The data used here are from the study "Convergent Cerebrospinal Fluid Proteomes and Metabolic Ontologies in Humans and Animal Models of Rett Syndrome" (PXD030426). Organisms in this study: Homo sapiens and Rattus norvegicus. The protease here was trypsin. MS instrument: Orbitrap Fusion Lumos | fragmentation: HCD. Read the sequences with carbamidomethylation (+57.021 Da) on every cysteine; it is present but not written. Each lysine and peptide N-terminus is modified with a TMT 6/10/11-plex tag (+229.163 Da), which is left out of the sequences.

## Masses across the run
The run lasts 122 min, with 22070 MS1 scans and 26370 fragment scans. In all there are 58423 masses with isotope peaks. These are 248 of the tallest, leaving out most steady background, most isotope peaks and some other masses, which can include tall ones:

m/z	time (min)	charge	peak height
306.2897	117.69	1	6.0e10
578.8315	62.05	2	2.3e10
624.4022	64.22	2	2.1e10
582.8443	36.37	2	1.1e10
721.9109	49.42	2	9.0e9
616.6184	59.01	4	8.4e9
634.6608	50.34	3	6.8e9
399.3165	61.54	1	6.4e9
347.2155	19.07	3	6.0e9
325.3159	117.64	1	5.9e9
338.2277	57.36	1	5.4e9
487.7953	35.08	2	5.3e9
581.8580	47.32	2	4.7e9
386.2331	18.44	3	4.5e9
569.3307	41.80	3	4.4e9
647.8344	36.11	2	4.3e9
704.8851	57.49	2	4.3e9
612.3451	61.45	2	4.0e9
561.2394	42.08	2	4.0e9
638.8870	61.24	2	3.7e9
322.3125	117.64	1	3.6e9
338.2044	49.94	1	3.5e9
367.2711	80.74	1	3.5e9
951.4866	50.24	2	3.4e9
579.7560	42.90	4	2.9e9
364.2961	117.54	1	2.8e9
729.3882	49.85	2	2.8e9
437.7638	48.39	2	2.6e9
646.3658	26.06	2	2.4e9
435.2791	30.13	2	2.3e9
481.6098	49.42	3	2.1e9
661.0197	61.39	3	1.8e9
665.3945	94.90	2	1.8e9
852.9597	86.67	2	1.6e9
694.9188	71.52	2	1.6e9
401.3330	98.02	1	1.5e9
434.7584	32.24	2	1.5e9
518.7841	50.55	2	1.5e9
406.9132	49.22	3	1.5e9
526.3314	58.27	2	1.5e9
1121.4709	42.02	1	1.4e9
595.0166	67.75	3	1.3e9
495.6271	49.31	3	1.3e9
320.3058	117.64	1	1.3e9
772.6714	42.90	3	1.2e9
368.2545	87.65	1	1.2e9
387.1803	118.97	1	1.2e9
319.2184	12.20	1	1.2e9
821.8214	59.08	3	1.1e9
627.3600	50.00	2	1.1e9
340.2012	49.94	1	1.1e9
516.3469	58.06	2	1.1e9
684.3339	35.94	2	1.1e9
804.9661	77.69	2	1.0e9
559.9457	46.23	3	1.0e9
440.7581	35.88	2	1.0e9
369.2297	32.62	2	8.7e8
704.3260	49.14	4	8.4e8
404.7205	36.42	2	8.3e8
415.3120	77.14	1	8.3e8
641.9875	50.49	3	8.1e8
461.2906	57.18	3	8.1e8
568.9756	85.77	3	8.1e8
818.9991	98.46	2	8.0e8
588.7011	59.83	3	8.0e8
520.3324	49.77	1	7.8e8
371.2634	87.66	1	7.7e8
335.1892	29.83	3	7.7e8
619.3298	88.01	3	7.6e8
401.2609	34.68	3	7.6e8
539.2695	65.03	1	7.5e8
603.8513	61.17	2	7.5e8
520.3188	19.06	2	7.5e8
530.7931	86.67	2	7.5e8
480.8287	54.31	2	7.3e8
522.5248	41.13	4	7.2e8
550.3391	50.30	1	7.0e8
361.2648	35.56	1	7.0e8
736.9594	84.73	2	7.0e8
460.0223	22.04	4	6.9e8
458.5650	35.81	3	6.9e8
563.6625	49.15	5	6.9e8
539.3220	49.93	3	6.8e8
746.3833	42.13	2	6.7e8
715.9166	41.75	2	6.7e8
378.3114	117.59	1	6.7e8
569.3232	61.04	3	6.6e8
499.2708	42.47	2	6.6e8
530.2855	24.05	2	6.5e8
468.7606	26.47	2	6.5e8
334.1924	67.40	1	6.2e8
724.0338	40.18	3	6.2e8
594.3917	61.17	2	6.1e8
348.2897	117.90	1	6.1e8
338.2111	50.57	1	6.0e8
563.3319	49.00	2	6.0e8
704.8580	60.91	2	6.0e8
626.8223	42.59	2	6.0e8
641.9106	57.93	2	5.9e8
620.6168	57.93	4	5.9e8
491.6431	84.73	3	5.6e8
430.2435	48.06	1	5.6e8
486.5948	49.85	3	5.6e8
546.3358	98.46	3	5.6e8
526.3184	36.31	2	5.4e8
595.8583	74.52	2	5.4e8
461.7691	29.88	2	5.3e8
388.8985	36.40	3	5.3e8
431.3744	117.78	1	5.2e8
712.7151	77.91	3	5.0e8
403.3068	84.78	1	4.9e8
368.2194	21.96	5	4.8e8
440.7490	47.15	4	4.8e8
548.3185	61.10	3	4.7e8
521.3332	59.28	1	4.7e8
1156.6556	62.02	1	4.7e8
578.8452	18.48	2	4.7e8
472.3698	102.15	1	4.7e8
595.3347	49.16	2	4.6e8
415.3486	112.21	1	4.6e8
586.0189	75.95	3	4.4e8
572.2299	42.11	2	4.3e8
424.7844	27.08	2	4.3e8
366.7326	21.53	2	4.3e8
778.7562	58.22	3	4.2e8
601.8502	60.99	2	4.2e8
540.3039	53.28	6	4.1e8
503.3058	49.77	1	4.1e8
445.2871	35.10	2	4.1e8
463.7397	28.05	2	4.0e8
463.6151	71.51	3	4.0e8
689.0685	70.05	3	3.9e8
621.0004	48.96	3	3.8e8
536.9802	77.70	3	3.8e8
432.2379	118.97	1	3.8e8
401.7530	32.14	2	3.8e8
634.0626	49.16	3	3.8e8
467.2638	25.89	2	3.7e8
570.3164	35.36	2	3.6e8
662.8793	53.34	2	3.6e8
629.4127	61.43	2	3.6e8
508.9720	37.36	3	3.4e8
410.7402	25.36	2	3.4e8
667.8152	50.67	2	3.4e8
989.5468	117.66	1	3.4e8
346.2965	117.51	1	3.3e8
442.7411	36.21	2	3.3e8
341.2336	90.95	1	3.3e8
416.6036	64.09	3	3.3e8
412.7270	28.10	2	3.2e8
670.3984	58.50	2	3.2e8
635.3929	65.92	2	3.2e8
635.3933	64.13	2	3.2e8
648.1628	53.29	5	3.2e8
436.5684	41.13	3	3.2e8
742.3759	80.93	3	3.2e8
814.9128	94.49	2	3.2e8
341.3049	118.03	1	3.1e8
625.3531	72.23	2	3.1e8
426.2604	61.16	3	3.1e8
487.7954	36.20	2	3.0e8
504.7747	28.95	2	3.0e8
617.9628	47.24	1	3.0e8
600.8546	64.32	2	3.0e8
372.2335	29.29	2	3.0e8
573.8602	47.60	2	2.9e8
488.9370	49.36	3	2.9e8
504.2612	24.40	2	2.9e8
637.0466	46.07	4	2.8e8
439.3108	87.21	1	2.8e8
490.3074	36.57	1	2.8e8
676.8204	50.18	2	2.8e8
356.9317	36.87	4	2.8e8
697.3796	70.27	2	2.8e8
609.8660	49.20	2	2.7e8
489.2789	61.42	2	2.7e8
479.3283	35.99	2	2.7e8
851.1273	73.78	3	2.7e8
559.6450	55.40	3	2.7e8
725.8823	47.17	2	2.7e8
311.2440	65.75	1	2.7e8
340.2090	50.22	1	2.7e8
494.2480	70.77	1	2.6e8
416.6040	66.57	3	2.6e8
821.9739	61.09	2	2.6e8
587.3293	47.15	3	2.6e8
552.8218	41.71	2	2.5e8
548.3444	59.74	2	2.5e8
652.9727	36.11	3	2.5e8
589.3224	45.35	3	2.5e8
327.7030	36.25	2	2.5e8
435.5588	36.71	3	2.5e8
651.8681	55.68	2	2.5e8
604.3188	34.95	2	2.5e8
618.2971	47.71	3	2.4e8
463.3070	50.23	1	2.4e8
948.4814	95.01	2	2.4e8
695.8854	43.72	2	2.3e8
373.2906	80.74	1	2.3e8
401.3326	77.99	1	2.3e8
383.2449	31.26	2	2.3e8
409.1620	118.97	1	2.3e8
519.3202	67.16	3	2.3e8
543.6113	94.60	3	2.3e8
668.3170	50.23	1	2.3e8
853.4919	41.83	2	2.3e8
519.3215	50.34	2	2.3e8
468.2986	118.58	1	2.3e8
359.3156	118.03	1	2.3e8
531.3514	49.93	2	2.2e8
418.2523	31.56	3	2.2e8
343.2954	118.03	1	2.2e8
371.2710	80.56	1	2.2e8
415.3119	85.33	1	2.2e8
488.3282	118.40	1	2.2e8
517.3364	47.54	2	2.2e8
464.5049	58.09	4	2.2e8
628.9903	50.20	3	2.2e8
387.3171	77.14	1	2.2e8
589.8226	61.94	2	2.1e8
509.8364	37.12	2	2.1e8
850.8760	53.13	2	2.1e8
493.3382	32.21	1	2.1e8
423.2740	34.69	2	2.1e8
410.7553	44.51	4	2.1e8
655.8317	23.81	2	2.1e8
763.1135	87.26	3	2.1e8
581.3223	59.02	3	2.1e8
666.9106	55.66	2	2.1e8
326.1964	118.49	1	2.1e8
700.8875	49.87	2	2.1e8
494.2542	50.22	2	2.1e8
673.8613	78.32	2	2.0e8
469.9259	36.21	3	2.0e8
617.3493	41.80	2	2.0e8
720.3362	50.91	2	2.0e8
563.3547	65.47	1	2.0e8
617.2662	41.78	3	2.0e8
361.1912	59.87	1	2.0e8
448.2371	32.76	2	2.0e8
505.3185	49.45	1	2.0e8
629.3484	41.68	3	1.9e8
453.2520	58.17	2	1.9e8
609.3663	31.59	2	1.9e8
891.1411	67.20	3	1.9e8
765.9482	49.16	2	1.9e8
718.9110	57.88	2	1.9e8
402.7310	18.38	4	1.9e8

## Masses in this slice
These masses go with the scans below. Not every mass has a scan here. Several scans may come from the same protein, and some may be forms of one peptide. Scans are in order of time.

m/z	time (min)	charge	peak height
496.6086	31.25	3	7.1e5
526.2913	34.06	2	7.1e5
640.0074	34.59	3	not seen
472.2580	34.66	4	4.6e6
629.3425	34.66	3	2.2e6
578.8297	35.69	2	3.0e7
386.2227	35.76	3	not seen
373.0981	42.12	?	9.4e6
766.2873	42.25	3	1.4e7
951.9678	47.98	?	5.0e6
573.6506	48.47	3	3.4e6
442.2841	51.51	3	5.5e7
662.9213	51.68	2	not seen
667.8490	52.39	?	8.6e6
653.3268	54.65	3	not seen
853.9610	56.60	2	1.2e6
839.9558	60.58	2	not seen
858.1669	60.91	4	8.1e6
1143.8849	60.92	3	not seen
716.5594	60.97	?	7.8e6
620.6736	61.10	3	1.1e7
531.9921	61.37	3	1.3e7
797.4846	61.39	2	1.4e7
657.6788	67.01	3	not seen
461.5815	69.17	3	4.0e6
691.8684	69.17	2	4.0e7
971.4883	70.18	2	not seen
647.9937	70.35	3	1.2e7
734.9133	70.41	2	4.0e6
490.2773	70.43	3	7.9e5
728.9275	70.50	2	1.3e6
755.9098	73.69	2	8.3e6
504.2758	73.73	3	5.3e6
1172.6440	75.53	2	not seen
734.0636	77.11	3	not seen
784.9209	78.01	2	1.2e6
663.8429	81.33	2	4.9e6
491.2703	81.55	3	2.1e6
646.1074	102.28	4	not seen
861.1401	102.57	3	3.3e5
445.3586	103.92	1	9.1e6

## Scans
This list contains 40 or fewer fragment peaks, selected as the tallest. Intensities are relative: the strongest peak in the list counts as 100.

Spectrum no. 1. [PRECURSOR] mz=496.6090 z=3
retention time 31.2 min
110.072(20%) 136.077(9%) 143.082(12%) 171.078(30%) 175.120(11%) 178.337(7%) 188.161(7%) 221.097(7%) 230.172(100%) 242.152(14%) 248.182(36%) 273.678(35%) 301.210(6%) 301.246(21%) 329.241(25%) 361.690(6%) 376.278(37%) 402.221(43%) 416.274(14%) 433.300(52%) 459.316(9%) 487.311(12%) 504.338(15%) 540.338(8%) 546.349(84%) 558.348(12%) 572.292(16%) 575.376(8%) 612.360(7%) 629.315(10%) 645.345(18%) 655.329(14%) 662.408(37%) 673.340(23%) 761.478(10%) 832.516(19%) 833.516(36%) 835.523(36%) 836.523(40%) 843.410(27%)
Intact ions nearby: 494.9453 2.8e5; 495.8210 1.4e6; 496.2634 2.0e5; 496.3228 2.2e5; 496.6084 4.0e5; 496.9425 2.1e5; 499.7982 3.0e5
Ranking: {"GDP(+15.99)GTP(+15.99)GVP(+15.99)GK": "75%"}
Identified fragments: intact tag (230.172), y3 (546.349), y2 (433.300), b2 (402.221), y1 (376.278), y3(2+) (273.678), b7 (843.410), b5 (673.340), a5 (645.345), b4 (572.292), y2-NH3 (416.274), b5-H2O (655.329)

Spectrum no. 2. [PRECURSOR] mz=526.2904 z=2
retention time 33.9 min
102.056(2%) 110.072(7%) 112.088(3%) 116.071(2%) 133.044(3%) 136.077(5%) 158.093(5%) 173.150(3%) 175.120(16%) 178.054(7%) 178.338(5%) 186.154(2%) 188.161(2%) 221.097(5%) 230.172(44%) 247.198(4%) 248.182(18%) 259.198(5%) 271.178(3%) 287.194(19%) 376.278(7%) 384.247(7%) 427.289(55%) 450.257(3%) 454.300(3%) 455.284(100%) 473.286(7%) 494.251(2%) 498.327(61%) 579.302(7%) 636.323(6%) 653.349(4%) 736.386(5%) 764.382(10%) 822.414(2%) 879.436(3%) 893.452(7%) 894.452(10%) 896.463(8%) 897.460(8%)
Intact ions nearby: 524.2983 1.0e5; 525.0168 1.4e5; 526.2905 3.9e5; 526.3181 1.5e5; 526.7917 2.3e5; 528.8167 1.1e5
Ranking: {"GYEGQLR": "85%"}
Identified fragments: intact tag (230.172), b1 (287.194), y1 (175.120), b5 (764.382), b3 (579.302), y4 (473.286), b4 (636.323), Imm-Y (136.077), y1-NH3 (158.093), a1 (259.198), a5 (736.386), b2 (450.257), y2-NH3 (271.178), Imm-R-NH3 (112.088), Imm-E (102.056)

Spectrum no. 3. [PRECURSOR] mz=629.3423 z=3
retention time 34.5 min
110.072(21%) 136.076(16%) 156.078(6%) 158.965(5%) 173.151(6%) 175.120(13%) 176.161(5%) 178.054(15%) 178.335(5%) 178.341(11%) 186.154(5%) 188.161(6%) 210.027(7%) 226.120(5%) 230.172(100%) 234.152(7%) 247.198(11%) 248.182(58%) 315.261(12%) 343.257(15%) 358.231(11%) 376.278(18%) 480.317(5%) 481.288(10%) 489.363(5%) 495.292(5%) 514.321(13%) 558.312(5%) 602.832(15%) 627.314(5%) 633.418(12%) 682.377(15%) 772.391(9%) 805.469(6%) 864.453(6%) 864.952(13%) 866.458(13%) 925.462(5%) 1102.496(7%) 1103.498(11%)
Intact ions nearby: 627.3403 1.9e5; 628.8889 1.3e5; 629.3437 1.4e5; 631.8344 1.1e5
Ranking: {"LHSDQDRGDGSLK": "99%"}
Identified fragments: intact tag (230.172), Imm-H (110.072), y1 (376.278), b1 (343.257), b4 (682.377), y9(2+) (602.832), y4 (633.418), a1 (315.261), y7(2+) (481.288), y12(2+) (772.391), y6 (805.469), b6 (925.462), b2 (480.317), b9(2+) (627.314), y2 (489.363)

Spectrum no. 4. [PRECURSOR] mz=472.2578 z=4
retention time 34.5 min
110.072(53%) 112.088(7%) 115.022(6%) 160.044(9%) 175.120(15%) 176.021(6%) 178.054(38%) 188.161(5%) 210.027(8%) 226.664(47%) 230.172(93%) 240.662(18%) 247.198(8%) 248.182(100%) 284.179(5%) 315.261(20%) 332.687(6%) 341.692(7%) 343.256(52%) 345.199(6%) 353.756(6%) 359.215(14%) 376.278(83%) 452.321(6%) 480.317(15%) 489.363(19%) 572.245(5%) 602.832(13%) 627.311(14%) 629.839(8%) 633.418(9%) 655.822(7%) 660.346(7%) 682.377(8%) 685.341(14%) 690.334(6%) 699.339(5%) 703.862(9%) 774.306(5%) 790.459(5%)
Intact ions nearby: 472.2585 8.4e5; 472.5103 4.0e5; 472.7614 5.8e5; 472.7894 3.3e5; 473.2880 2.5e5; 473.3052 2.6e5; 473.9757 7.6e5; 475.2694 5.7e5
Same neutral mass as scan 3, in a different charge state and at about the same time. The peaks in common include scan 3's b1, b2, b4, b9(2+), y1, y2, y4 and y9(2+).
Ranking: {"LHSDQDRGDGSLK": "99%"}
Identified fragments: intact tag (230.172), y1 (376.278), Imm-H (110.072), b1 (343.256), a1 (315.261), y2 (489.363), b2(2+) (240.662), b2 (480.317), b9(2+) (627.311), y9(2+) (602.832), y4 (633.418), y11(2+) (703.862), b4 (682.377), b10(2+) (655.822), Imm-R-NH3 (112.088), b4(2+) (341.692), y10(2+) (660.346), a2 (452.321), b11-H2O(2+) (690.334), b4-H2O(2+) (332.687), b3(2+) (284.179), b11(2+) (699.339)

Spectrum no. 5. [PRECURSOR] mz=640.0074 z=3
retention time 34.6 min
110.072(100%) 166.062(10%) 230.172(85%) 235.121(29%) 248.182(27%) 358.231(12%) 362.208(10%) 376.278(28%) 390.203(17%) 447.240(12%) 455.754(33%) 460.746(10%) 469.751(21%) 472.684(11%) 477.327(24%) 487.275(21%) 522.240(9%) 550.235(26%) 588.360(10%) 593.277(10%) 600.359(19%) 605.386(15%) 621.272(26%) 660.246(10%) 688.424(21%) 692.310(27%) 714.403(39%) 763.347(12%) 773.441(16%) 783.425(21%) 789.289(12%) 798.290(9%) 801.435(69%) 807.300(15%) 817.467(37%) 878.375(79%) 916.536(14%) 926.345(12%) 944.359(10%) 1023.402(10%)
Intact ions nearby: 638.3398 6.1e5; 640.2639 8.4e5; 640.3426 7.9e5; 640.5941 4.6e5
Ranking: {"QEINSHVEM(+15.99)QTK": "99%"}
Identified fragments: Imm-H (110.072), intact tag (230.172), b5 (801.435), b4 (714.403), y5-CH4SO (817.467), y1 (376.278), y2 (477.327), b5-H2O (783.425), y4-CH4SO (688.424), b2 (487.275), b6(2+) (469.751), b3 (600.359), a5 (773.441), y3 (605.386), y6-CH4SO (916.536), b1 (358.231), y3-NH3 (588.360), b6-H2O(2+) (460.746)

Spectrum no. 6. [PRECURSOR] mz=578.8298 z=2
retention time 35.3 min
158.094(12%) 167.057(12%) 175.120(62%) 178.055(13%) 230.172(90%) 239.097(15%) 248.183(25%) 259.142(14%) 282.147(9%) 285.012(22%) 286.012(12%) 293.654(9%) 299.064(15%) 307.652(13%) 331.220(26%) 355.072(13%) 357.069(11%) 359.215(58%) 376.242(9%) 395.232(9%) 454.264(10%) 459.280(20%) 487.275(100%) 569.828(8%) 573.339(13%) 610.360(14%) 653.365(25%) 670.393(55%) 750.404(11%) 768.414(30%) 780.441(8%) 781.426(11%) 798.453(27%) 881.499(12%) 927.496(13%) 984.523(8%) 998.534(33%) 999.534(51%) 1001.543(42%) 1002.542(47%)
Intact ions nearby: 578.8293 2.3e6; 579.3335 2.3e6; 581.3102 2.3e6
Ranking: {"EQPPSLTR": "99%"}
Identified fragments: b2 (487.275), intact tag (230.172), y1 (175.120), b1 (359.215), y6 (670.393), b5 (768.414), y7 (798.453), a1 (331.220), y6-NH3 (653.365), a2 (459.280), y2-NH3 (259.142), y5 (573.339), y1-NH3 (158.094), b6 (881.499), y7-NH3 (781.426), b5-H2O (750.404), int PPSL (395.232), int PPS (282.147), y7-H2O (780.441), precursor-H2O(2+) (569.828)

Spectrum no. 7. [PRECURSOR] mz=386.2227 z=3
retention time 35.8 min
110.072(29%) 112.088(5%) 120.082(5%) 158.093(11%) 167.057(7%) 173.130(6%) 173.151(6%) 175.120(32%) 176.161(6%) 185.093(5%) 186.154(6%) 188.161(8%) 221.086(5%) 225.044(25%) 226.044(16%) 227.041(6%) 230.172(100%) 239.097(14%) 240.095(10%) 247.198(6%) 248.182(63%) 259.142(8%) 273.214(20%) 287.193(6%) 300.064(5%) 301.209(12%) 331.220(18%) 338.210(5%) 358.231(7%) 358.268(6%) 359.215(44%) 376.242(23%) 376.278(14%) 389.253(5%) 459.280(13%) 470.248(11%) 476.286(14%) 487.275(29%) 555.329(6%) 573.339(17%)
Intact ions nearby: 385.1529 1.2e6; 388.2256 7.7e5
The same neutral mass as scan 6, in a different charge state. The peaks in common include scan 6's b1, b2, y1 and y5.
Ranking: {"EQPPSLTR": "99%"}
Identified fragments: intact tag (230.172), b1 (359.215), y1 (175.120), b2 (487.275), a1 (331.220), y5 (573.339), y4 (476.286), a2 (459.280), b2-NH3 (470.248), y1-NH3 (158.093), y2-NH3 (259.142), y5-H2O (555.329), y3 (389.253), Imm-R-NH3 (112.088)

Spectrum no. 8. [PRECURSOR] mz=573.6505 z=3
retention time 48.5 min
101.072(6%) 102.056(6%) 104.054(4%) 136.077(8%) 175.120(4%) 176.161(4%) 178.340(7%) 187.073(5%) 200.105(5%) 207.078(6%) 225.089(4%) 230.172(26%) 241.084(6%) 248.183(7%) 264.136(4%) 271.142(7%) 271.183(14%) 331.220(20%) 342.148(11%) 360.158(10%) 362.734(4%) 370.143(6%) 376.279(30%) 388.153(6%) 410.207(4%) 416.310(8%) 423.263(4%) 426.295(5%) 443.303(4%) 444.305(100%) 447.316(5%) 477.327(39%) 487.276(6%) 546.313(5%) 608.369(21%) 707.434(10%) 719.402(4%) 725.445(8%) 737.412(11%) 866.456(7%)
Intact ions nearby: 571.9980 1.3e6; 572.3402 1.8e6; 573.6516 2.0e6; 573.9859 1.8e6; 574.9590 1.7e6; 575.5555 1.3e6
Ranking: {"TLPPSQEEMTK": "99%"}
Identified fragments: b2 (444.305), y2 (477.327), y1 (376.279), intact tag (230.172), y3 (608.369), b1 (331.220), y4 (737.412), b5-H2O (707.434), b5 (725.445), a2 (416.310), y5 (866.456), Imm-E (102.056), Imm-Q (101.072), b2-H2O (426.295), y4-H2O (719.402), Imm-M (104.054), int PPSQ (410.207)

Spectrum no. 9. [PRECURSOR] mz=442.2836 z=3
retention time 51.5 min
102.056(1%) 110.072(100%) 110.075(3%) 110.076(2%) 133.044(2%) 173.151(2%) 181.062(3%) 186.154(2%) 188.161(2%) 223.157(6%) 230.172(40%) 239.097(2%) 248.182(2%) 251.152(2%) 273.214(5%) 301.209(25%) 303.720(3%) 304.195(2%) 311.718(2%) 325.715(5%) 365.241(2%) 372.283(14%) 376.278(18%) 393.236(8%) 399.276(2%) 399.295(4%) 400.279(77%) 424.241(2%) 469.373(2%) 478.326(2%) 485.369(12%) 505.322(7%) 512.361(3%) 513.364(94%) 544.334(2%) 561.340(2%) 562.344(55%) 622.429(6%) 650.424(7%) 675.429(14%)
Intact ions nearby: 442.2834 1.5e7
Ranking: {"AVLHIGEK": "99%"}
Identified fragments: Imm-H (110.072), b3 (513.364), b2 (400.279), y3 (562.344), intact tag (230.172), b1 (301.209), y1 (376.278), y4 (675.429), a2 (372.283), a3 (485.369), b4 (650.424), y2 (505.322), a4 (622.429), int LH-CO (223.157), a1 (273.214), b4(2+) (325.715), int LH (251.152), y3-H2O (544.334), Imm-E (102.056)

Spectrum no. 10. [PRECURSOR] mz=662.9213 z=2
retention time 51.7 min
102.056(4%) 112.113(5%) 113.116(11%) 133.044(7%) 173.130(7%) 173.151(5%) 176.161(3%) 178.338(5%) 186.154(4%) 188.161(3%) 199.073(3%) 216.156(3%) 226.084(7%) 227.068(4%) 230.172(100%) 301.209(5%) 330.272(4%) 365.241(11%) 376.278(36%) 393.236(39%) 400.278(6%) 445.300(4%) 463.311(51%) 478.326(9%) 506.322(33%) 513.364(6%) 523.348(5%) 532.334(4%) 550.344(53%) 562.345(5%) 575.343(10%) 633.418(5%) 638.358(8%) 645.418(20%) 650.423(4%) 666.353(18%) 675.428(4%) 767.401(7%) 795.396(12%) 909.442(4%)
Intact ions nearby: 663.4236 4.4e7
Same neutral mass as scan 9, at another charge and at about the same time. The peaks in common include scan 9's b1, b2, b3, b4, y1, y3 and y4.
Ranking: {"AVLHIGEK": "90%"}
Identified fragments: intact tag (230.172), y1 (376.278), b2 (400.278), b3 (513.364), b1 (301.209), y3 (562.345), Imm-E (102.056), y4 (675.428), b4 (650.423)

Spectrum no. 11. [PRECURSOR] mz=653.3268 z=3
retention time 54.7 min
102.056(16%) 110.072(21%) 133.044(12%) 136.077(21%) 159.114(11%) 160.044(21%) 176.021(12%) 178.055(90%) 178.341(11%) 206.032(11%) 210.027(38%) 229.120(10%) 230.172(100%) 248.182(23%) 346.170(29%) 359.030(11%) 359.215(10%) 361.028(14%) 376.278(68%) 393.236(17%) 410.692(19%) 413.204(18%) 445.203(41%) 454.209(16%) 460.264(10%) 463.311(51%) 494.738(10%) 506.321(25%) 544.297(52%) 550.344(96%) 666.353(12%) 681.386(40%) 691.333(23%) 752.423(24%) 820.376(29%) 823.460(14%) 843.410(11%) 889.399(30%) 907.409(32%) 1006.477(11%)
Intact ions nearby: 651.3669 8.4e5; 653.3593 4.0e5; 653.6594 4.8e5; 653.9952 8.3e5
Ranking: {"EGQM(+15.99)ESVEAAMSSK": "99%"}
Identified fragments: intact tag (230.172), y3 (550.344), y1 (376.278), b3 (544.297), y2 (463.311), y4 (681.386), b6 (907.409), b6-H2O (889.399), b5 (820.376), y5 (752.423), b4 (691.333), Imm-E (102.056), y6 (823.460), b7 (1006.477), b6-CH4SO (843.410), b1 (359.215), int VE (229.120)

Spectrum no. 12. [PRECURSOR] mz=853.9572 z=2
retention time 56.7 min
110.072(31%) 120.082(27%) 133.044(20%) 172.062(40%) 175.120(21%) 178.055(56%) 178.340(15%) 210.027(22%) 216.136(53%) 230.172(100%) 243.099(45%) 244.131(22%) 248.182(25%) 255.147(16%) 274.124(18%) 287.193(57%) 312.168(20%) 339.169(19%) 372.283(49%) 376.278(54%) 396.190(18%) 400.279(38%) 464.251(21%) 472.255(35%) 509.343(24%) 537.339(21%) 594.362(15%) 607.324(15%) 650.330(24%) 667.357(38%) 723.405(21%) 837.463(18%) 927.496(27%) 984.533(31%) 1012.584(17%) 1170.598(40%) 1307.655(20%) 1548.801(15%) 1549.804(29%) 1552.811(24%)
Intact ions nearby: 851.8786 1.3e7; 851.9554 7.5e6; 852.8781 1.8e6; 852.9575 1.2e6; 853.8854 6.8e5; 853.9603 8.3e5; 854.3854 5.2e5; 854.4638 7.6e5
Ranking: {"GLHGEFGLP(+15.99)GPAGPR": "35%"}
Identified fragments: intact tag (230.172), b1 (287.193), a2 (372.283), y12 (1170.598), b2 (400.279), y7 (667.357), Imm-H (110.072), y10 (984.533), b7 (927.496), Imm-F (120.082), y7-NH3 (650.330), a3 (509.343), y1 (175.120), b5 (723.405), b3 (537.339), b7(2+) (464.251), y3-NH3 (312.168), y13 (1307.655), int P(+15.99)GPA (339.169), int P(+15.99)GPAG (396.190), y9 (837.463), y2-NH3 (255.147), b4 (594.362)

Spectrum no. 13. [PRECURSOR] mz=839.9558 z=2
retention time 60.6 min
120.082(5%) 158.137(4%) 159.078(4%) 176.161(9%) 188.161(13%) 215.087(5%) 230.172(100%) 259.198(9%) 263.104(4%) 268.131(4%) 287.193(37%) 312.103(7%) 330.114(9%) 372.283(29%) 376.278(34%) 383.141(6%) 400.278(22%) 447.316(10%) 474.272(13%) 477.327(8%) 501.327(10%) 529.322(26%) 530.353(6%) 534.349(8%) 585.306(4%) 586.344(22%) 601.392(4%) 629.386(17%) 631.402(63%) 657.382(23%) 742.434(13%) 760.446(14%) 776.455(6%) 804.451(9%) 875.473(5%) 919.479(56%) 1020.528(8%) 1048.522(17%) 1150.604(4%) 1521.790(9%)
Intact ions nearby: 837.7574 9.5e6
Ranking: {"GIEGAFDEPGTK": "99%"}
Identified fragments: intact tag (230.172), y4 (631.402), b7 (919.479), b1 (287.193), y1 (376.278), a2 (372.283), b3 (529.322), b5 (657.382), b4 (586.344), b2 (400.278), a5 (629.386), b8 (1048.522), y5 (760.446), y5-H2O (742.434), a3 (501.327), b6 (804.451), a1 (259.198), a8 (1020.528), y2 (477.327), y3 (534.349), a6 (776.455), Imm-F (120.082), y6 (875.473), int FD (263.104), y9 (1150.604), int GT (159.078)

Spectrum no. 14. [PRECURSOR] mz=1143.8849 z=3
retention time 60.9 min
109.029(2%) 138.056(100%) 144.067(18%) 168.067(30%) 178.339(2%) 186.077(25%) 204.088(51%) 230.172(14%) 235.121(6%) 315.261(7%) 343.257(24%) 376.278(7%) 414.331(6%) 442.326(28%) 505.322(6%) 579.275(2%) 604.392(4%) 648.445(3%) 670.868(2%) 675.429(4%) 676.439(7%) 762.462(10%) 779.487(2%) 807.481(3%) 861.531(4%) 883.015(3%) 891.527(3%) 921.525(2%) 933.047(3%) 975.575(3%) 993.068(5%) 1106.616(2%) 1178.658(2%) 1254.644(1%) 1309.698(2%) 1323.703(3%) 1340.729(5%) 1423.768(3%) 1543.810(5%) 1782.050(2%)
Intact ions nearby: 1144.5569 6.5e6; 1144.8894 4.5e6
Ranking: {"LVPHMNVSAVEK with an N-glycan of about 1648 Da, composition not settled": "90%"}
Identified fragments: oxonium HexNAc fragment (138.056), oxonium HexNAc (204.088), oxonium HexNAc-2H2O (168.067), b2 (442.326), oxonium HexNAc-H2O (186.077), b1 (343.257), oxonium HexNAc fragment (144.067), intact tag (230.172), y5 (762.462), y1 (376.278), a1 (315.261), b4 (676.439), y2 (505.322), a2 (414.331), int PH (235.121), y10 (1340.729), Y1(2+) (993.068), y4 (675.429), y6 (861.531), y3 (604.392), y10-NH3 (1323.703), Y0(2+) (891.527), b5 (807.481), y7 (975.575), a4 (648.445), y8 (1106.616), b6 (921.525), int PHMNV (579.275), b9 (1178.658), a5 (779.487), y10(2+) (670.868), Y0 (1782.050)

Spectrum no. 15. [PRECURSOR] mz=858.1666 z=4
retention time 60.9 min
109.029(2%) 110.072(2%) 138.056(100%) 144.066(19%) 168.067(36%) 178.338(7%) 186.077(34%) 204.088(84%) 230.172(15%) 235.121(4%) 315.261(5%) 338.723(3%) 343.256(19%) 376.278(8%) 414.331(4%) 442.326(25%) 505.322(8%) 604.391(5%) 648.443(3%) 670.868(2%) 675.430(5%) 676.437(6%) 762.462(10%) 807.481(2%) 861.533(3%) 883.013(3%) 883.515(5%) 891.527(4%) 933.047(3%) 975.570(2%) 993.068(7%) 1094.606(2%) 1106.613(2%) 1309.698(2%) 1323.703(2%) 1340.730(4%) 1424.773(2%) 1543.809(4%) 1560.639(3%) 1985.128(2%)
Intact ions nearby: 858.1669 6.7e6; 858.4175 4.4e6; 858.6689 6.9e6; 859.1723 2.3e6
Ranking: {"LVPHMNVSAVEK plus an N-glycan near 1648 Da; its composition is open": "90%"}
Identified fragments: oxonium HexNAc fragment (138.056), oxonium HexNAc (204.088), oxonium HexNAc-2H2O (168.067), oxonium HexNAc-H2O (186.077), b2 (442.326), oxonium HexNAc fragment (144.066), b1 (343.256), intact tag (230.172), y5 (762.462), y1 (376.278), y2 (505.322), Y1(2+) (993.068), b4 (676.437), y3 (604.391), y4 (675.430), a1 (315.261), y10 (1340.730), a2 (414.331), int PH (235.121), Y0(2+) (891.527), b4(2+) (338.723), y6 (861.533), a4 (648.443), y7 (975.570), y10-NH3 (1323.703), Y2(2+) (1094.606), y10(2+) (670.868), b5 (807.481), y8 (1106.613), Imm-H (110.072), Y1 (1985.128)

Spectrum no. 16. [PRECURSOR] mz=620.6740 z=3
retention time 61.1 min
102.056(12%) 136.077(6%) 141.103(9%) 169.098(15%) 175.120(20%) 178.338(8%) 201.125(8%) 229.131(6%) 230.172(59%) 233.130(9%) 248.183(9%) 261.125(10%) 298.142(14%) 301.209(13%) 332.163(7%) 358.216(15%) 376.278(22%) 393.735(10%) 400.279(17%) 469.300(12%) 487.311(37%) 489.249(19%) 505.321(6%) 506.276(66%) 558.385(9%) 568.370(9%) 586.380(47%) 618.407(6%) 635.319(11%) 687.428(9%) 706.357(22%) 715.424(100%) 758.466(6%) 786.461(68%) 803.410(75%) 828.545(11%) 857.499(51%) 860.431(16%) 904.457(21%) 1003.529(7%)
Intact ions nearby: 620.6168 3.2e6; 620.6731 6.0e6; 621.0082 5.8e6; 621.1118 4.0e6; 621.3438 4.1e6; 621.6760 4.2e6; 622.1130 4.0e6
Ranking: {"AVSVEAAVTPAEPYAR": "99%"}
Identified fragments: b5 (715.424), y7 (803.410), b6 (786.461), y4 (506.276), intact tag (230.172), b7 (857.499), b4 (586.380), b3 (487.311), y6 (706.357), y8 (904.457), y1 (175.120), y4-NH3 (489.249), b2 (400.279), int PA (169.098), int PAE (298.142), b1 (301.209), Imm-E (102.056), b3-H2O (469.300), y5 (635.319), int PY (261.125), int PA-CO (141.103), b4-H2O (568.370), int PY-CO (233.130), a4 (558.385), a5 (687.428), int VT (201.125), int PYA (332.163), y9 (1003.529), Imm-Y (136.077), a6 (758.466), y2-NH3 (229.131)

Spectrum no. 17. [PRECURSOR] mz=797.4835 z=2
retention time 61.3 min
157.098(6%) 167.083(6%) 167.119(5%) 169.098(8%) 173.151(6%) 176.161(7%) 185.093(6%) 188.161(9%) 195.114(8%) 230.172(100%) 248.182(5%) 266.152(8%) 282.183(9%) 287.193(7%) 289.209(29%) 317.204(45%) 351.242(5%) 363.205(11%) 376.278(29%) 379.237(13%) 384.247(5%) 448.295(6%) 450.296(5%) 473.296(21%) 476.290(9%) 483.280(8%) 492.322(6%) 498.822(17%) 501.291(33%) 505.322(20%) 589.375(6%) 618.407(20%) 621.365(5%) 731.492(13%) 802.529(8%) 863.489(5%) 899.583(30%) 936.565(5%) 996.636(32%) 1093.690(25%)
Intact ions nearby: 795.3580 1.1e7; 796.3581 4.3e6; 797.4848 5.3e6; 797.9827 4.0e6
Ranking: {"SPSPPPALLEK": "99%"}
Identified fragments: intact tag (230.172), b1 (317.204), b3 (501.291), y7 (996.636), y6 (899.583), y1 (376.278), a1 (289.209), y8 (1093.690), a3 (473.296), y2 (505.322), y3 (618.407), y7(2+) (498.822), int PPAL (379.237), y4 (731.492), int PPPA (363.205), int PAL (282.183), int PPPAL (476.290), int PA (169.098), int PP (195.114), b3-H2O (483.280), int PPA (266.152), y5 (802.529), int PS-H2O (167.083), int PPALL (492.322), int PS (185.093), int PPPALL (589.375), int PS-CO (157.098), y6(2+) (450.296), b7 (863.489), int PP-CO (167.119), int PPALLE (621.365)

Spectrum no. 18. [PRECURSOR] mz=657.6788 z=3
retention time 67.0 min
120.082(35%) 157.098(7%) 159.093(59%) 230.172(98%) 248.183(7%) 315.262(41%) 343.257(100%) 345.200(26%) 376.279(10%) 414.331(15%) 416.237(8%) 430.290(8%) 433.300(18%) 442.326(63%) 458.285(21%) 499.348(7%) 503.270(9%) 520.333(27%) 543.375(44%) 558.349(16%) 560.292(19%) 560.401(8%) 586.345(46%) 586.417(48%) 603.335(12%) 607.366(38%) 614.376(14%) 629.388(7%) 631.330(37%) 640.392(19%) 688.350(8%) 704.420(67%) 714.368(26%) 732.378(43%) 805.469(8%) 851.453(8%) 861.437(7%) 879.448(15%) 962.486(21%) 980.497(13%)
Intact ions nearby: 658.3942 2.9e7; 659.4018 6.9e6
Ranking: {"DASGATFTWTPSSGK": "99%"}
Identified fragments: intact tag (230.172), y5 (704.420), Imm-W (159.093), b6 (732.378), y4 (607.366), b5 (631.330), Imm-F (120.082), y3 (520.333), b6-H2O (714.368), b1 (345.200), b8-H2O (962.486), b4 (560.292), y2 (433.300), b7 (879.448), b8 (980.497), a5 (603.335), y1 (376.279), b3 (503.270), b2 (416.237), a7 (851.453), y6 (805.469), b7-H2O (861.437)

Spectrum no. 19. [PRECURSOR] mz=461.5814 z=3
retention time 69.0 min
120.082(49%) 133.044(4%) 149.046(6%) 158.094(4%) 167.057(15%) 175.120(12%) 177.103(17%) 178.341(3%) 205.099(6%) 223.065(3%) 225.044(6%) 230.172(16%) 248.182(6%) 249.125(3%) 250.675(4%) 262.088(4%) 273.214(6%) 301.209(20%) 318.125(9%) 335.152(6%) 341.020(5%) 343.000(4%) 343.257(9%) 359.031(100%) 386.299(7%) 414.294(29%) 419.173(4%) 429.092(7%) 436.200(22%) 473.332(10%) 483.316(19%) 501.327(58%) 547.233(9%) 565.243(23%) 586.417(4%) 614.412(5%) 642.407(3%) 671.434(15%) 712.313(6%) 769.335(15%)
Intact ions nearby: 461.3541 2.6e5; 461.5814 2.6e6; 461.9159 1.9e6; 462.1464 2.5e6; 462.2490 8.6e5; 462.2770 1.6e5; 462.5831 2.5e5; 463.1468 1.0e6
Ranking: {"ALSIGFETCR": "99%"}
Identified fragments: b3 (501.327), Imm-F (120.082), b2 (414.294), y4 (565.243), y3 (436.200), b1 (301.209), b3-H2O (483.316), int GF-CO (177.103), intact tag (230.172), y6 (769.335), b5 (671.434), y1 (175.120), a3 (473.332), y4-H2O (547.233), y2-NH3 (318.125), a2 (386.299), y5 (712.313), a1 (273.214), y2 (335.152), int GF (205.099), b4 (614.412), a4 (586.417), int TC (262.088), Imm-C(cam) (133.044), y1-NH3 (158.094), y3-NH3 (419.173)

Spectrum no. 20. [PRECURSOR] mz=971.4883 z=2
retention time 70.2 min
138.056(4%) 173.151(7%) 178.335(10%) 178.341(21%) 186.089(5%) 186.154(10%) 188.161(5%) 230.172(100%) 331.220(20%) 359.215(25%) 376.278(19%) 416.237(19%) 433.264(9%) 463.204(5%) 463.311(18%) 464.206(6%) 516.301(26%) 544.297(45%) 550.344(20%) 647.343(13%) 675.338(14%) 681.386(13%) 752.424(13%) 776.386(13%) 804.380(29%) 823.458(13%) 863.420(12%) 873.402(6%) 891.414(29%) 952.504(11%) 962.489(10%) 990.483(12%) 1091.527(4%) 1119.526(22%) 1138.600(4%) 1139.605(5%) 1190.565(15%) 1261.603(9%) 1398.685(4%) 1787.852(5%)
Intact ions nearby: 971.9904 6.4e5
Against scan 11, this peptide measures about 16.00 Da lighter. The peaks in common include scan 11's b1, b3, y1, y2, y3, y4, y5 and y6. Shifted by that mass: scan 11's b4 to 675.338, b5 to 804.380, b6 to 891.414, b7 to 990.483.
Ranking: {"EGQMESVEAAMSSK": "99%"}
Identified fragments: intact tag (230.172), b3 (544.297), b5 (804.380), b6 (891.414), a3 (516.301), b1 (359.215), b8 (1119.526), y3 (550.344), a1 (331.220), b2 (416.237), y1 (376.278), y2 (463.311), b9 (1190.565), b4 (675.338), y5 (752.424), a4 (647.343), y6 (823.458), y4 (681.386), a5 (776.386), b7 (990.483), a6 (863.420), y7 (952.504), precursor-H2O(2+) (962.489), b10 (1261.603), b6-H2O (873.402), y9 iso1 (1139.605), int GQ (186.089), a8 (1091.527), y9 (1138.600), y11 (1398.685)

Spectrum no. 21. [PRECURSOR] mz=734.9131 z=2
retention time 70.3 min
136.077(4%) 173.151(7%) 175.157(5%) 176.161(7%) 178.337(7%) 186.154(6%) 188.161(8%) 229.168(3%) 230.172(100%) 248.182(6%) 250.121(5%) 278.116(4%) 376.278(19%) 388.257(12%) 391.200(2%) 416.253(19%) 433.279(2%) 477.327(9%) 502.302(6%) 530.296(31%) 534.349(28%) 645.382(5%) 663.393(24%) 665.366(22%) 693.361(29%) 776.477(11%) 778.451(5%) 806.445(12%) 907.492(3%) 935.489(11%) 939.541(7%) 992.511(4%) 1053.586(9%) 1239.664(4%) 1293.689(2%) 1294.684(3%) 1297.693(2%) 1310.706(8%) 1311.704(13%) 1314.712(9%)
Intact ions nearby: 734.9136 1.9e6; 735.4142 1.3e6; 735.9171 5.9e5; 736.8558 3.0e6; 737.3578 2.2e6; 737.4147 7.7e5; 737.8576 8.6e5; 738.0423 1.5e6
Ranking: {"WNYIEGTK": "99%"}
Identified fragments: intact tag (230.172), b2 (530.296), b3 (693.361), y3 (534.349), y4 (663.393), a3 (665.366), y1 (376.278), b1 (416.253), a1 (388.257), b4 (806.445), y5 (776.477), b5 (935.489), y2 (477.327), y7 (1053.586), y6 (939.541), a2 (502.302), a4 (778.451), int NY-CO (250.121), y4-H2O (645.382), int NY (278.116), b6 (992.511), Imm-Y (136.077), a5 (907.492), int NYI (391.200)

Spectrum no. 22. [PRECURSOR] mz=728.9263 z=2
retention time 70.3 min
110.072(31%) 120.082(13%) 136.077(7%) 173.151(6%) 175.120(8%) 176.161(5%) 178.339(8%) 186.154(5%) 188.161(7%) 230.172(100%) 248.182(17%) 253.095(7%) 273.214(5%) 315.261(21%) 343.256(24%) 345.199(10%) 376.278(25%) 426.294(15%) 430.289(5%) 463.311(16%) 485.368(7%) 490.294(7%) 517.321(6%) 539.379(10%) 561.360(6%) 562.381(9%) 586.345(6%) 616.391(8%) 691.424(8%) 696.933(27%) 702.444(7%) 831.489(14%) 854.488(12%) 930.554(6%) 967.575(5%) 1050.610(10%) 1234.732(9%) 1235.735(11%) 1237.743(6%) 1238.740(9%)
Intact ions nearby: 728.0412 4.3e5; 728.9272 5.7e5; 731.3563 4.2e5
Ranking: {"LM(+15.99)IYEVSK": "99%"}
Identified fragments: intact tag (230.172), precursor-CH4SO(2+) (696.933), y1 (376.278), b1 (343.256), a1 (315.261), y2 (463.311), b2-CH4SO (426.294), b5-CH4SO (831.489), y5 (854.488), b3-CH4SO (539.379), y7-CH4SO (1050.610), y3 (562.381), y4 (691.424), b4-CH4SO (702.444), Imm-Y (136.077), b2 (490.294), b6-CH4SO (930.554), y6 (967.575)

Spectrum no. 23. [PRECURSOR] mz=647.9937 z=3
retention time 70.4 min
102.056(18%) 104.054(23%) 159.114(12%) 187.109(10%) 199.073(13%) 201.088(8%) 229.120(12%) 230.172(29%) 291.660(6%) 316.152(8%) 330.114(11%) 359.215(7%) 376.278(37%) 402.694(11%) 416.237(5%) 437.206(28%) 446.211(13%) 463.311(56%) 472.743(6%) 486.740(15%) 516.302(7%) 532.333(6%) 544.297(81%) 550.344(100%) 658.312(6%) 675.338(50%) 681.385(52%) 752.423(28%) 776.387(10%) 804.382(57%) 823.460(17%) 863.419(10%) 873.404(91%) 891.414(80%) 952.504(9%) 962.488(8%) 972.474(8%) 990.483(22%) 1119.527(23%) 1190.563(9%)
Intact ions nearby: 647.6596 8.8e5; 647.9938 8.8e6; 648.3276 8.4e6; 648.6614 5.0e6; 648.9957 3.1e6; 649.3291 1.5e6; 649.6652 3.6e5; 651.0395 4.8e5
The same neutral mass as scan 20, at another charge and at about the same time. Recurring here: scan 20's b9, y1, y2, y3, y4, y5, y6 and y7.
Ranking: {"EGQMESVEAAMSSK": "99%"}
Identified fragments: y3 (550.344), b6-H2O (873.404), b3 (544.297), b6 (891.414), b5 (804.382), y2 (463.311), y4 (681.385), b4 (675.338), y1 (376.278), intact tag (230.172), y5 (752.423), Imm-M (104.054), b8 (1119.527), b7 (990.483), Imm-E (102.056), y6 (823.460), int VE (229.120), int SV-CO (159.114), a6 (863.419), a5 (776.387), int SV (187.109), b9 (1190.563), y7 (952.504), b7-H2O (972.474), int EA (201.088), int ESV (316.152), a7 (962.488), a3 (516.302), b1 (359.215), b4-NH3 (658.312), y3-H2O (532.333), b2 (416.237)

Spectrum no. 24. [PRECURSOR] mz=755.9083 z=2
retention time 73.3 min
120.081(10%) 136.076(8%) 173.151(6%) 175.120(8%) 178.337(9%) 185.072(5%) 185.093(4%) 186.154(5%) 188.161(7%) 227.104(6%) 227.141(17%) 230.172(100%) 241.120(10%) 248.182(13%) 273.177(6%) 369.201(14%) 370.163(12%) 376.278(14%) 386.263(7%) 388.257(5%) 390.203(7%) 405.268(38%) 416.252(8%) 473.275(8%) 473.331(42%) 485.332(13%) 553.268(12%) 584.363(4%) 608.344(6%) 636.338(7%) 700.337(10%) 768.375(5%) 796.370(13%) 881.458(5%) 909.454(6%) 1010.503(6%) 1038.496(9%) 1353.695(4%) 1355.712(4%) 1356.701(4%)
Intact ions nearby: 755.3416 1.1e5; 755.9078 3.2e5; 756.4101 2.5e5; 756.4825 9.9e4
Ranking: {"WGYCLEPK": "99%"}
Identified fragments: intact tag (230.172), y2 (473.331), y1 (376.278), b4 (796.370), b6 (1038.496), Imm-Y (136.076), b1 (416.252), b2 (473.275), b3 (636.338), b5 (909.454), a6 (1010.503), a3 (608.344), a1 (388.257), a4 (768.375), a5 (881.458), y3-H2O (584.363)

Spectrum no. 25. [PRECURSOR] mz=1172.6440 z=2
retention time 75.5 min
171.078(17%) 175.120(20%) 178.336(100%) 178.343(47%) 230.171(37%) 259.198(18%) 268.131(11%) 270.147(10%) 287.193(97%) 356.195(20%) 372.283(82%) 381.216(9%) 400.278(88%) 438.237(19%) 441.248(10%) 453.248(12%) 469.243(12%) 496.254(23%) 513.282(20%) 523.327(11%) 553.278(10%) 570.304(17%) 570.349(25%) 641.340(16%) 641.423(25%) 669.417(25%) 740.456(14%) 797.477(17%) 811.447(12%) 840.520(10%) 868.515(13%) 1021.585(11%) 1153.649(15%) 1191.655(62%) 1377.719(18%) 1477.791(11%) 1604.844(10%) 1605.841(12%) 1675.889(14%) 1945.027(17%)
Ranking: {"GLP(+15.99)GVAGAVGEP(+15.99)GPLGIAGPP(+15.99)GAR": "70%"}
Identified fragments: b1 (287.193), b2 (400.278), a2 (372.283), y13 (1191.655), intact tag (230.171), a5 (641.423), b4 (570.349), b5 (669.417), y5-NH3 (496.254), y5 (513.282), y1 (175.120), int P(+15.99)GPLG (438.237), y15 (1377.719), a1 (259.198), y6 (570.304), b7 (797.477), y22 (1945.027), int P(+15.99)G (171.078), y7 (641.340), b11 (1153.649), b6 (740.456), y19 (1675.889), b8 (868.515), int P(+15.99)GVAGA (469.243), y9 (811.447), y18 iso1 (1605.841), int P(+15.99)GP (268.131), y11 (1021.585), a8 (840.520), y6-NH3 (553.278), int P(+15.99)GV (270.147), y18 (1604.844), int P(+15.99)GPL (381.216)

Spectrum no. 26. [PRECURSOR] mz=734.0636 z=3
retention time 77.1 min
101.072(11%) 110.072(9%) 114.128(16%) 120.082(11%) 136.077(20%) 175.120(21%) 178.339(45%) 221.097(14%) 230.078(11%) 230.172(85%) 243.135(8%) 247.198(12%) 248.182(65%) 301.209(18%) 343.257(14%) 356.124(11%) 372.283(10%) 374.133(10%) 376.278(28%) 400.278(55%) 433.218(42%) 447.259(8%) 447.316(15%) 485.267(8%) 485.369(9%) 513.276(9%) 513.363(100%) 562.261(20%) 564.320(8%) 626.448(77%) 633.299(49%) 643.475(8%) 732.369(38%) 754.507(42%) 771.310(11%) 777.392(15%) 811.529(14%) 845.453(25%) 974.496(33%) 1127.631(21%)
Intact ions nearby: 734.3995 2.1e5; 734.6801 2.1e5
Ranking: {"AVILQGSNDVELVAEGNSR": "99%"}
Identified fragments: b3 (513.363), intact tag (230.172), b4 (626.448), b2 (400.278), y6 (633.299), b5 (754.507), y4 (433.218), y7 (732.369), y9 (974.496), y8 (845.453), b9 (1127.631), y1 (175.120), y5 (562.261), b1 (301.209), b6 (811.529), Imm-Q (101.072), int ND (230.078), int GSND (374.133), a2 (372.283), a3 (485.369), int EL (243.135)

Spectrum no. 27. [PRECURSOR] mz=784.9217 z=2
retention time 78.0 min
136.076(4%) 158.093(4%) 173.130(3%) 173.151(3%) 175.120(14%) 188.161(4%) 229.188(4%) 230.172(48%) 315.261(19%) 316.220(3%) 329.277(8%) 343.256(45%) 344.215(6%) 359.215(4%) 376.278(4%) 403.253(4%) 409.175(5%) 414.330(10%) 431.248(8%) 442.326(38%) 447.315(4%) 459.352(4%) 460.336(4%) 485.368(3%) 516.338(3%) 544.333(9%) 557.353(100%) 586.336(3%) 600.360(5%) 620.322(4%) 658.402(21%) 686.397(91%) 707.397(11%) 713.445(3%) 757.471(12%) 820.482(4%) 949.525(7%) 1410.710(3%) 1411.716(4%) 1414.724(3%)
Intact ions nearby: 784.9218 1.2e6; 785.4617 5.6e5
Ranking: {"NTVYLQ(+0.98)MNSLR": "75%"}
Identified fragments: intact tag (230.172), y1 (175.120), b4 (707.397), b3 (544.333), b6 (949.525), b1 (344.215), y5 (620.322), b5 (820.482), y1-NH3 (158.093), Imm-Y (136.076), a3 (516.338), a1 (316.220)

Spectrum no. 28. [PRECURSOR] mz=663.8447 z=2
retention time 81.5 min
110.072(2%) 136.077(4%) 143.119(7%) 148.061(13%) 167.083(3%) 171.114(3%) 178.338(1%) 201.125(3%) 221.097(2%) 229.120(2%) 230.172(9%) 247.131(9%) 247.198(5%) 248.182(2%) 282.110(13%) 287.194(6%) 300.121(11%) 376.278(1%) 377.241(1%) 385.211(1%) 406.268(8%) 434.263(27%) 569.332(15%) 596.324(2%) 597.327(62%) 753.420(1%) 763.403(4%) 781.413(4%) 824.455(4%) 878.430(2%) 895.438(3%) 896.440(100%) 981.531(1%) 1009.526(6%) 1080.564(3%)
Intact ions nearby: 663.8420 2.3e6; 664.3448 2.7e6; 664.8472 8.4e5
Ranking: {"GFYPSDIAVE": "99%"}
Identified fragments: b6 (896.440), b3 (597.327), b2 (434.263), a3 (569.332), y1 (148.061), int PSD-H2O (282.110), int PSD (300.121), y2 (247.131), intact tag (230.172), a2 (406.268), int AV-CO (143.119), b1 (287.194), b7 (1009.526), b5 (781.413), b5-H2O (763.403), Imm-Y (136.077), int AV (171.114), b8 (1080.564), b6-H2O (878.430), y2-H2O (229.120), a7 (981.531), a5 (753.420)

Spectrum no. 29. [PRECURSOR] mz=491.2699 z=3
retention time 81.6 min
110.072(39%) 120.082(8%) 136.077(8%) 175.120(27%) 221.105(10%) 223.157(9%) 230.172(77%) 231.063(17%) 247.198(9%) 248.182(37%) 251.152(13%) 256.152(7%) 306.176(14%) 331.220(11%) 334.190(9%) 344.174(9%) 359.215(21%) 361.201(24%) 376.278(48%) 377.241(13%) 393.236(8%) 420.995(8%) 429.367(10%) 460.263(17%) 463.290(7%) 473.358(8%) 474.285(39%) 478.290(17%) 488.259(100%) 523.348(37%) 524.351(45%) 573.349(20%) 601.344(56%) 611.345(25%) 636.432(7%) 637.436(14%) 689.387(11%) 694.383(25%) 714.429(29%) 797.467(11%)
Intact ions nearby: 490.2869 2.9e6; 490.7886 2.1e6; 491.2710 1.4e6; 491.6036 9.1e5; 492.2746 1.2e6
Ranking: {"EEILM(+15.99)HLWR": "99%"}
Identified fragments: b2 (488.259), intact tag (230.172), b3 (601.344), Imm-H (110.072), y3 (474.285), b4 (714.429), y1 (175.120), y4 (611.345), y5-CH4SO (694.383), y2 (361.201), b1 (359.215), a3 (573.349), a2 (460.263), y4(2+) (306.176), int HL (251.152), a1 (331.220), b5-CH4SO (797.467), y2-NH3 (344.174), int HL-CO (223.157)

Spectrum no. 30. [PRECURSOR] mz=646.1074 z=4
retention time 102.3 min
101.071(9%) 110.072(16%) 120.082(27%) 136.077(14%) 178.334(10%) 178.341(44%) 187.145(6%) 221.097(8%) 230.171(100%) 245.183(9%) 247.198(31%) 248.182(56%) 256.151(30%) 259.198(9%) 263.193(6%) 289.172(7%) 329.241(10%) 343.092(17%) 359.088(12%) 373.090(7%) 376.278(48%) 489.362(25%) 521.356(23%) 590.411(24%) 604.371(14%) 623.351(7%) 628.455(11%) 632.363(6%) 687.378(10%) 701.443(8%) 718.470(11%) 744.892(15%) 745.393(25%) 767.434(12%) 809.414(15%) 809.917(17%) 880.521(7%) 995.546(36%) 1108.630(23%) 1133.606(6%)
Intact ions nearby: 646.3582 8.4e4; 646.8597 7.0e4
Ranking: {"VFQYIDLHQDEFVQTLK": "99%"}
Identified fragments: intact tag (230.171), y1 (376.278), b6 (995.546), Imm-F (120.082), b10(2+) iso1 (745.393), y2 (489.362), y3 (590.411), b7 (1108.630), b11(2+) iso1 (809.917), Imm-H (110.072), b11(2+) (809.414), b10(2+) (744.892), b3 (604.371), Imm-Y (136.077), b4 (767.434), y4 (718.470), b9(2+) (687.378), b1 (329.241), y2(2+) (245.183), Imm-Q (101.071), y4-NH3 (701.443), b8(2+) (623.351), b5 (880.521)

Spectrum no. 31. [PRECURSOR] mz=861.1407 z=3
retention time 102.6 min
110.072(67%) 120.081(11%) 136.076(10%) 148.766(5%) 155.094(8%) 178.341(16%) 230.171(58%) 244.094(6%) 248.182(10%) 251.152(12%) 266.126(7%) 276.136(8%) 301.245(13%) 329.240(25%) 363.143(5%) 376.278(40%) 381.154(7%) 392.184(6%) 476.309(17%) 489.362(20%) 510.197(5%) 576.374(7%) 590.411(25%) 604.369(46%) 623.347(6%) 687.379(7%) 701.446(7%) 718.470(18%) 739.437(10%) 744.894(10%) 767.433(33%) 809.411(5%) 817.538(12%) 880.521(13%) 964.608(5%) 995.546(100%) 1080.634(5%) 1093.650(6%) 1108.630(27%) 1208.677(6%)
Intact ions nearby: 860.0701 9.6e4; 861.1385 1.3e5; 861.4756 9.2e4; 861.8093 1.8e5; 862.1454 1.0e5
Same neutral mass as scan 30, in a different charge state and at about the same time. Shared peaks include that scan's b8(2+), b9(2+), b10(2+), b11(2+), y1, y2, y3 and y4.
Ranking: {"VFQYIDLHQDEFVQTLK": "99%"}
Identified fragments: b6 (995.546), Imm-H (110.072), intact tag (230.171), b3 (604.369), y1 (376.278), b4 (767.433), b7 (1108.630), b1 (329.240), y3 (590.411), y2 (489.362), y4 (718.470), b2 (476.309), a1 (301.245), b5 (880.521), y5 (817.538), int LH (251.152), Imm-F (120.081), b10(2+) (744.894), Imm-Y (136.076), a4 (739.437), int FQ (276.136), a3 (576.374), int HQD (381.154), y4-NH3 (701.446), b9(2+) (687.379), int HQ (266.126), y8 (1208.677), y7 (1093.650), int QD (244.094), int YID (392.184), b8(2+) (623.347), b11(2+) (809.411), a7 (1080.634), int HQDE (510.197), y6 (964.608)

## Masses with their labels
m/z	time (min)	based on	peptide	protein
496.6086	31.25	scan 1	GDP(+15.99)GTP(+15.99)GVP(+15.99)GK (uncertain)	COL4A1, if the peptide is right
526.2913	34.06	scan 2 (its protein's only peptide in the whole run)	GYEGQLR	EMILIN2 (rests on one peptide)
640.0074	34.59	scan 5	QEINSHVEM(+15.99)QTK	SERPINA7
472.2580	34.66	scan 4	LHSDQDRGDGSLK	CDH6
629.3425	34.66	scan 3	LHSDQDRGDGSLK	CDH6
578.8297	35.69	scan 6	EQPPSLTR	F12
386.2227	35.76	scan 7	EQPPSLTR	F12
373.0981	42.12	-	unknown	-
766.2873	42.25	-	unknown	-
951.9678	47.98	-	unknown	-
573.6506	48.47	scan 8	TLPPSQEEMTK	IGHG4
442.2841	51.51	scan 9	AVLHIGEK	SERPINA7
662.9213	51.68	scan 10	AVLHIGEK	SERPINA7
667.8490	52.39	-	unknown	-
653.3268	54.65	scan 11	EGQM(+15.99)ESVEAAMSSK	SERPINA7
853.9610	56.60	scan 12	GLHGEFGLP(+15.99)GPAGPR (only a guess)	COL1A2, if the peptide is right
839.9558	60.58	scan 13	GIEGAFDEPGTK	CNDP1
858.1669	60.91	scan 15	LVPHMNVSAVEK with an N-glycan of about 1648 Da, composition not settled	CNDP1
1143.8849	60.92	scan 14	LVPHMNVSAVEK with an N-glycan of about 1648 Da, composition not settled	CNDP1
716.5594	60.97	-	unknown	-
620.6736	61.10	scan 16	AVSVEAAVTPAEPYAR	TMEM132A
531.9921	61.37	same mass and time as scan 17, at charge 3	SPSPPPALLEK	CNDP1
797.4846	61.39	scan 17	SPSPPPALLEK	CNDP1
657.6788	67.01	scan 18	DASGATFTWTPSSGK	Immunoglobulin alpha-2 heavy chain (P0DOX2) (or a close relative)
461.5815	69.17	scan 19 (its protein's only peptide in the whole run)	ALSIGFETCR	CD44 (rests on one peptide)
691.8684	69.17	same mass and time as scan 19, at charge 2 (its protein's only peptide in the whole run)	ALSIGFETCR	CD44 (rests on one peptide)
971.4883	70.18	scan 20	EGQMESVEAAMSSK	SERPINA7
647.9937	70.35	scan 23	EGQMESVEAAMSSK	SERPINA7
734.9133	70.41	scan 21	WNYIEGTK	CNDP1
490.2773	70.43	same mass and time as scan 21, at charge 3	WNYIEGTK	CNDP1
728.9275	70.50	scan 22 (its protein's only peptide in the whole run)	LM(+15.99)IYEVSK	IGLV2-8 (rests on one peptide)
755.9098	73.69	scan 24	WGYCLEPK	F12
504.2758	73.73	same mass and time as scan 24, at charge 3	WGYCLEPK	F12
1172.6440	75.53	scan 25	GLP(+15.99)GVAGAVGEP(+15.99)GPLGIAGPP(+15.99)GAR (uncertain)	COL1A2, if the peptide is right
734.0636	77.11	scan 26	AVILQGSNDVELVAEGNSR	COL1A2
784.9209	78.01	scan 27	NTVYLQ(+0.98)MNSLR (uncertain)	Immunoglobulin alpha-2 heavy chain (P0DOX2), if the peptide is right
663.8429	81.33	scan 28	GFYPSDIAVE	IGHG4 (or a close relative)
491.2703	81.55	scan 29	EEILM(+15.99)HLWR	CNDP1
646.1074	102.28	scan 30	VFQYIDLHQDEFVQTLK	CNDP1
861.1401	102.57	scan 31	VFQYIDLHQDEFVQTLK	CNDP1
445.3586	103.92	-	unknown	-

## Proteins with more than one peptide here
- Scans 5, 9, 10, 11, 20 and 23: 3 peptides of Thyroxine-binding globulin (SERPINA7, P05543, Homo sapiens). These scans cover residues 171-182, 274-287 and 353-360 of its 415 residues.
- Scans 6, 7 and 24: 2 peptides of Coagulation factor XII (F12, P00748, Homo sapiens). These scans cover residues 85-92 and 346-353 of its 615 residues.
- Scans 8 and 28: 2 peptides of Immunoglobulin heavy constant gamma 4 (IGHG4, P01861, Homo sapiens). These scans cover residues 230-240 and 251-260 of its 396 residues. 1 of the peptides could also come from a close relative.
- Scans 13, 14, 15, 17, 21, 29, 30 and 31: 6 peptides of Beta-Ala-His dipeptidase (CNDP1, Q96KN2, Homo sapiens). These scans cover residues 27-54, 335-343, 351-362, 377-388 and 487-494 of its 507 residues.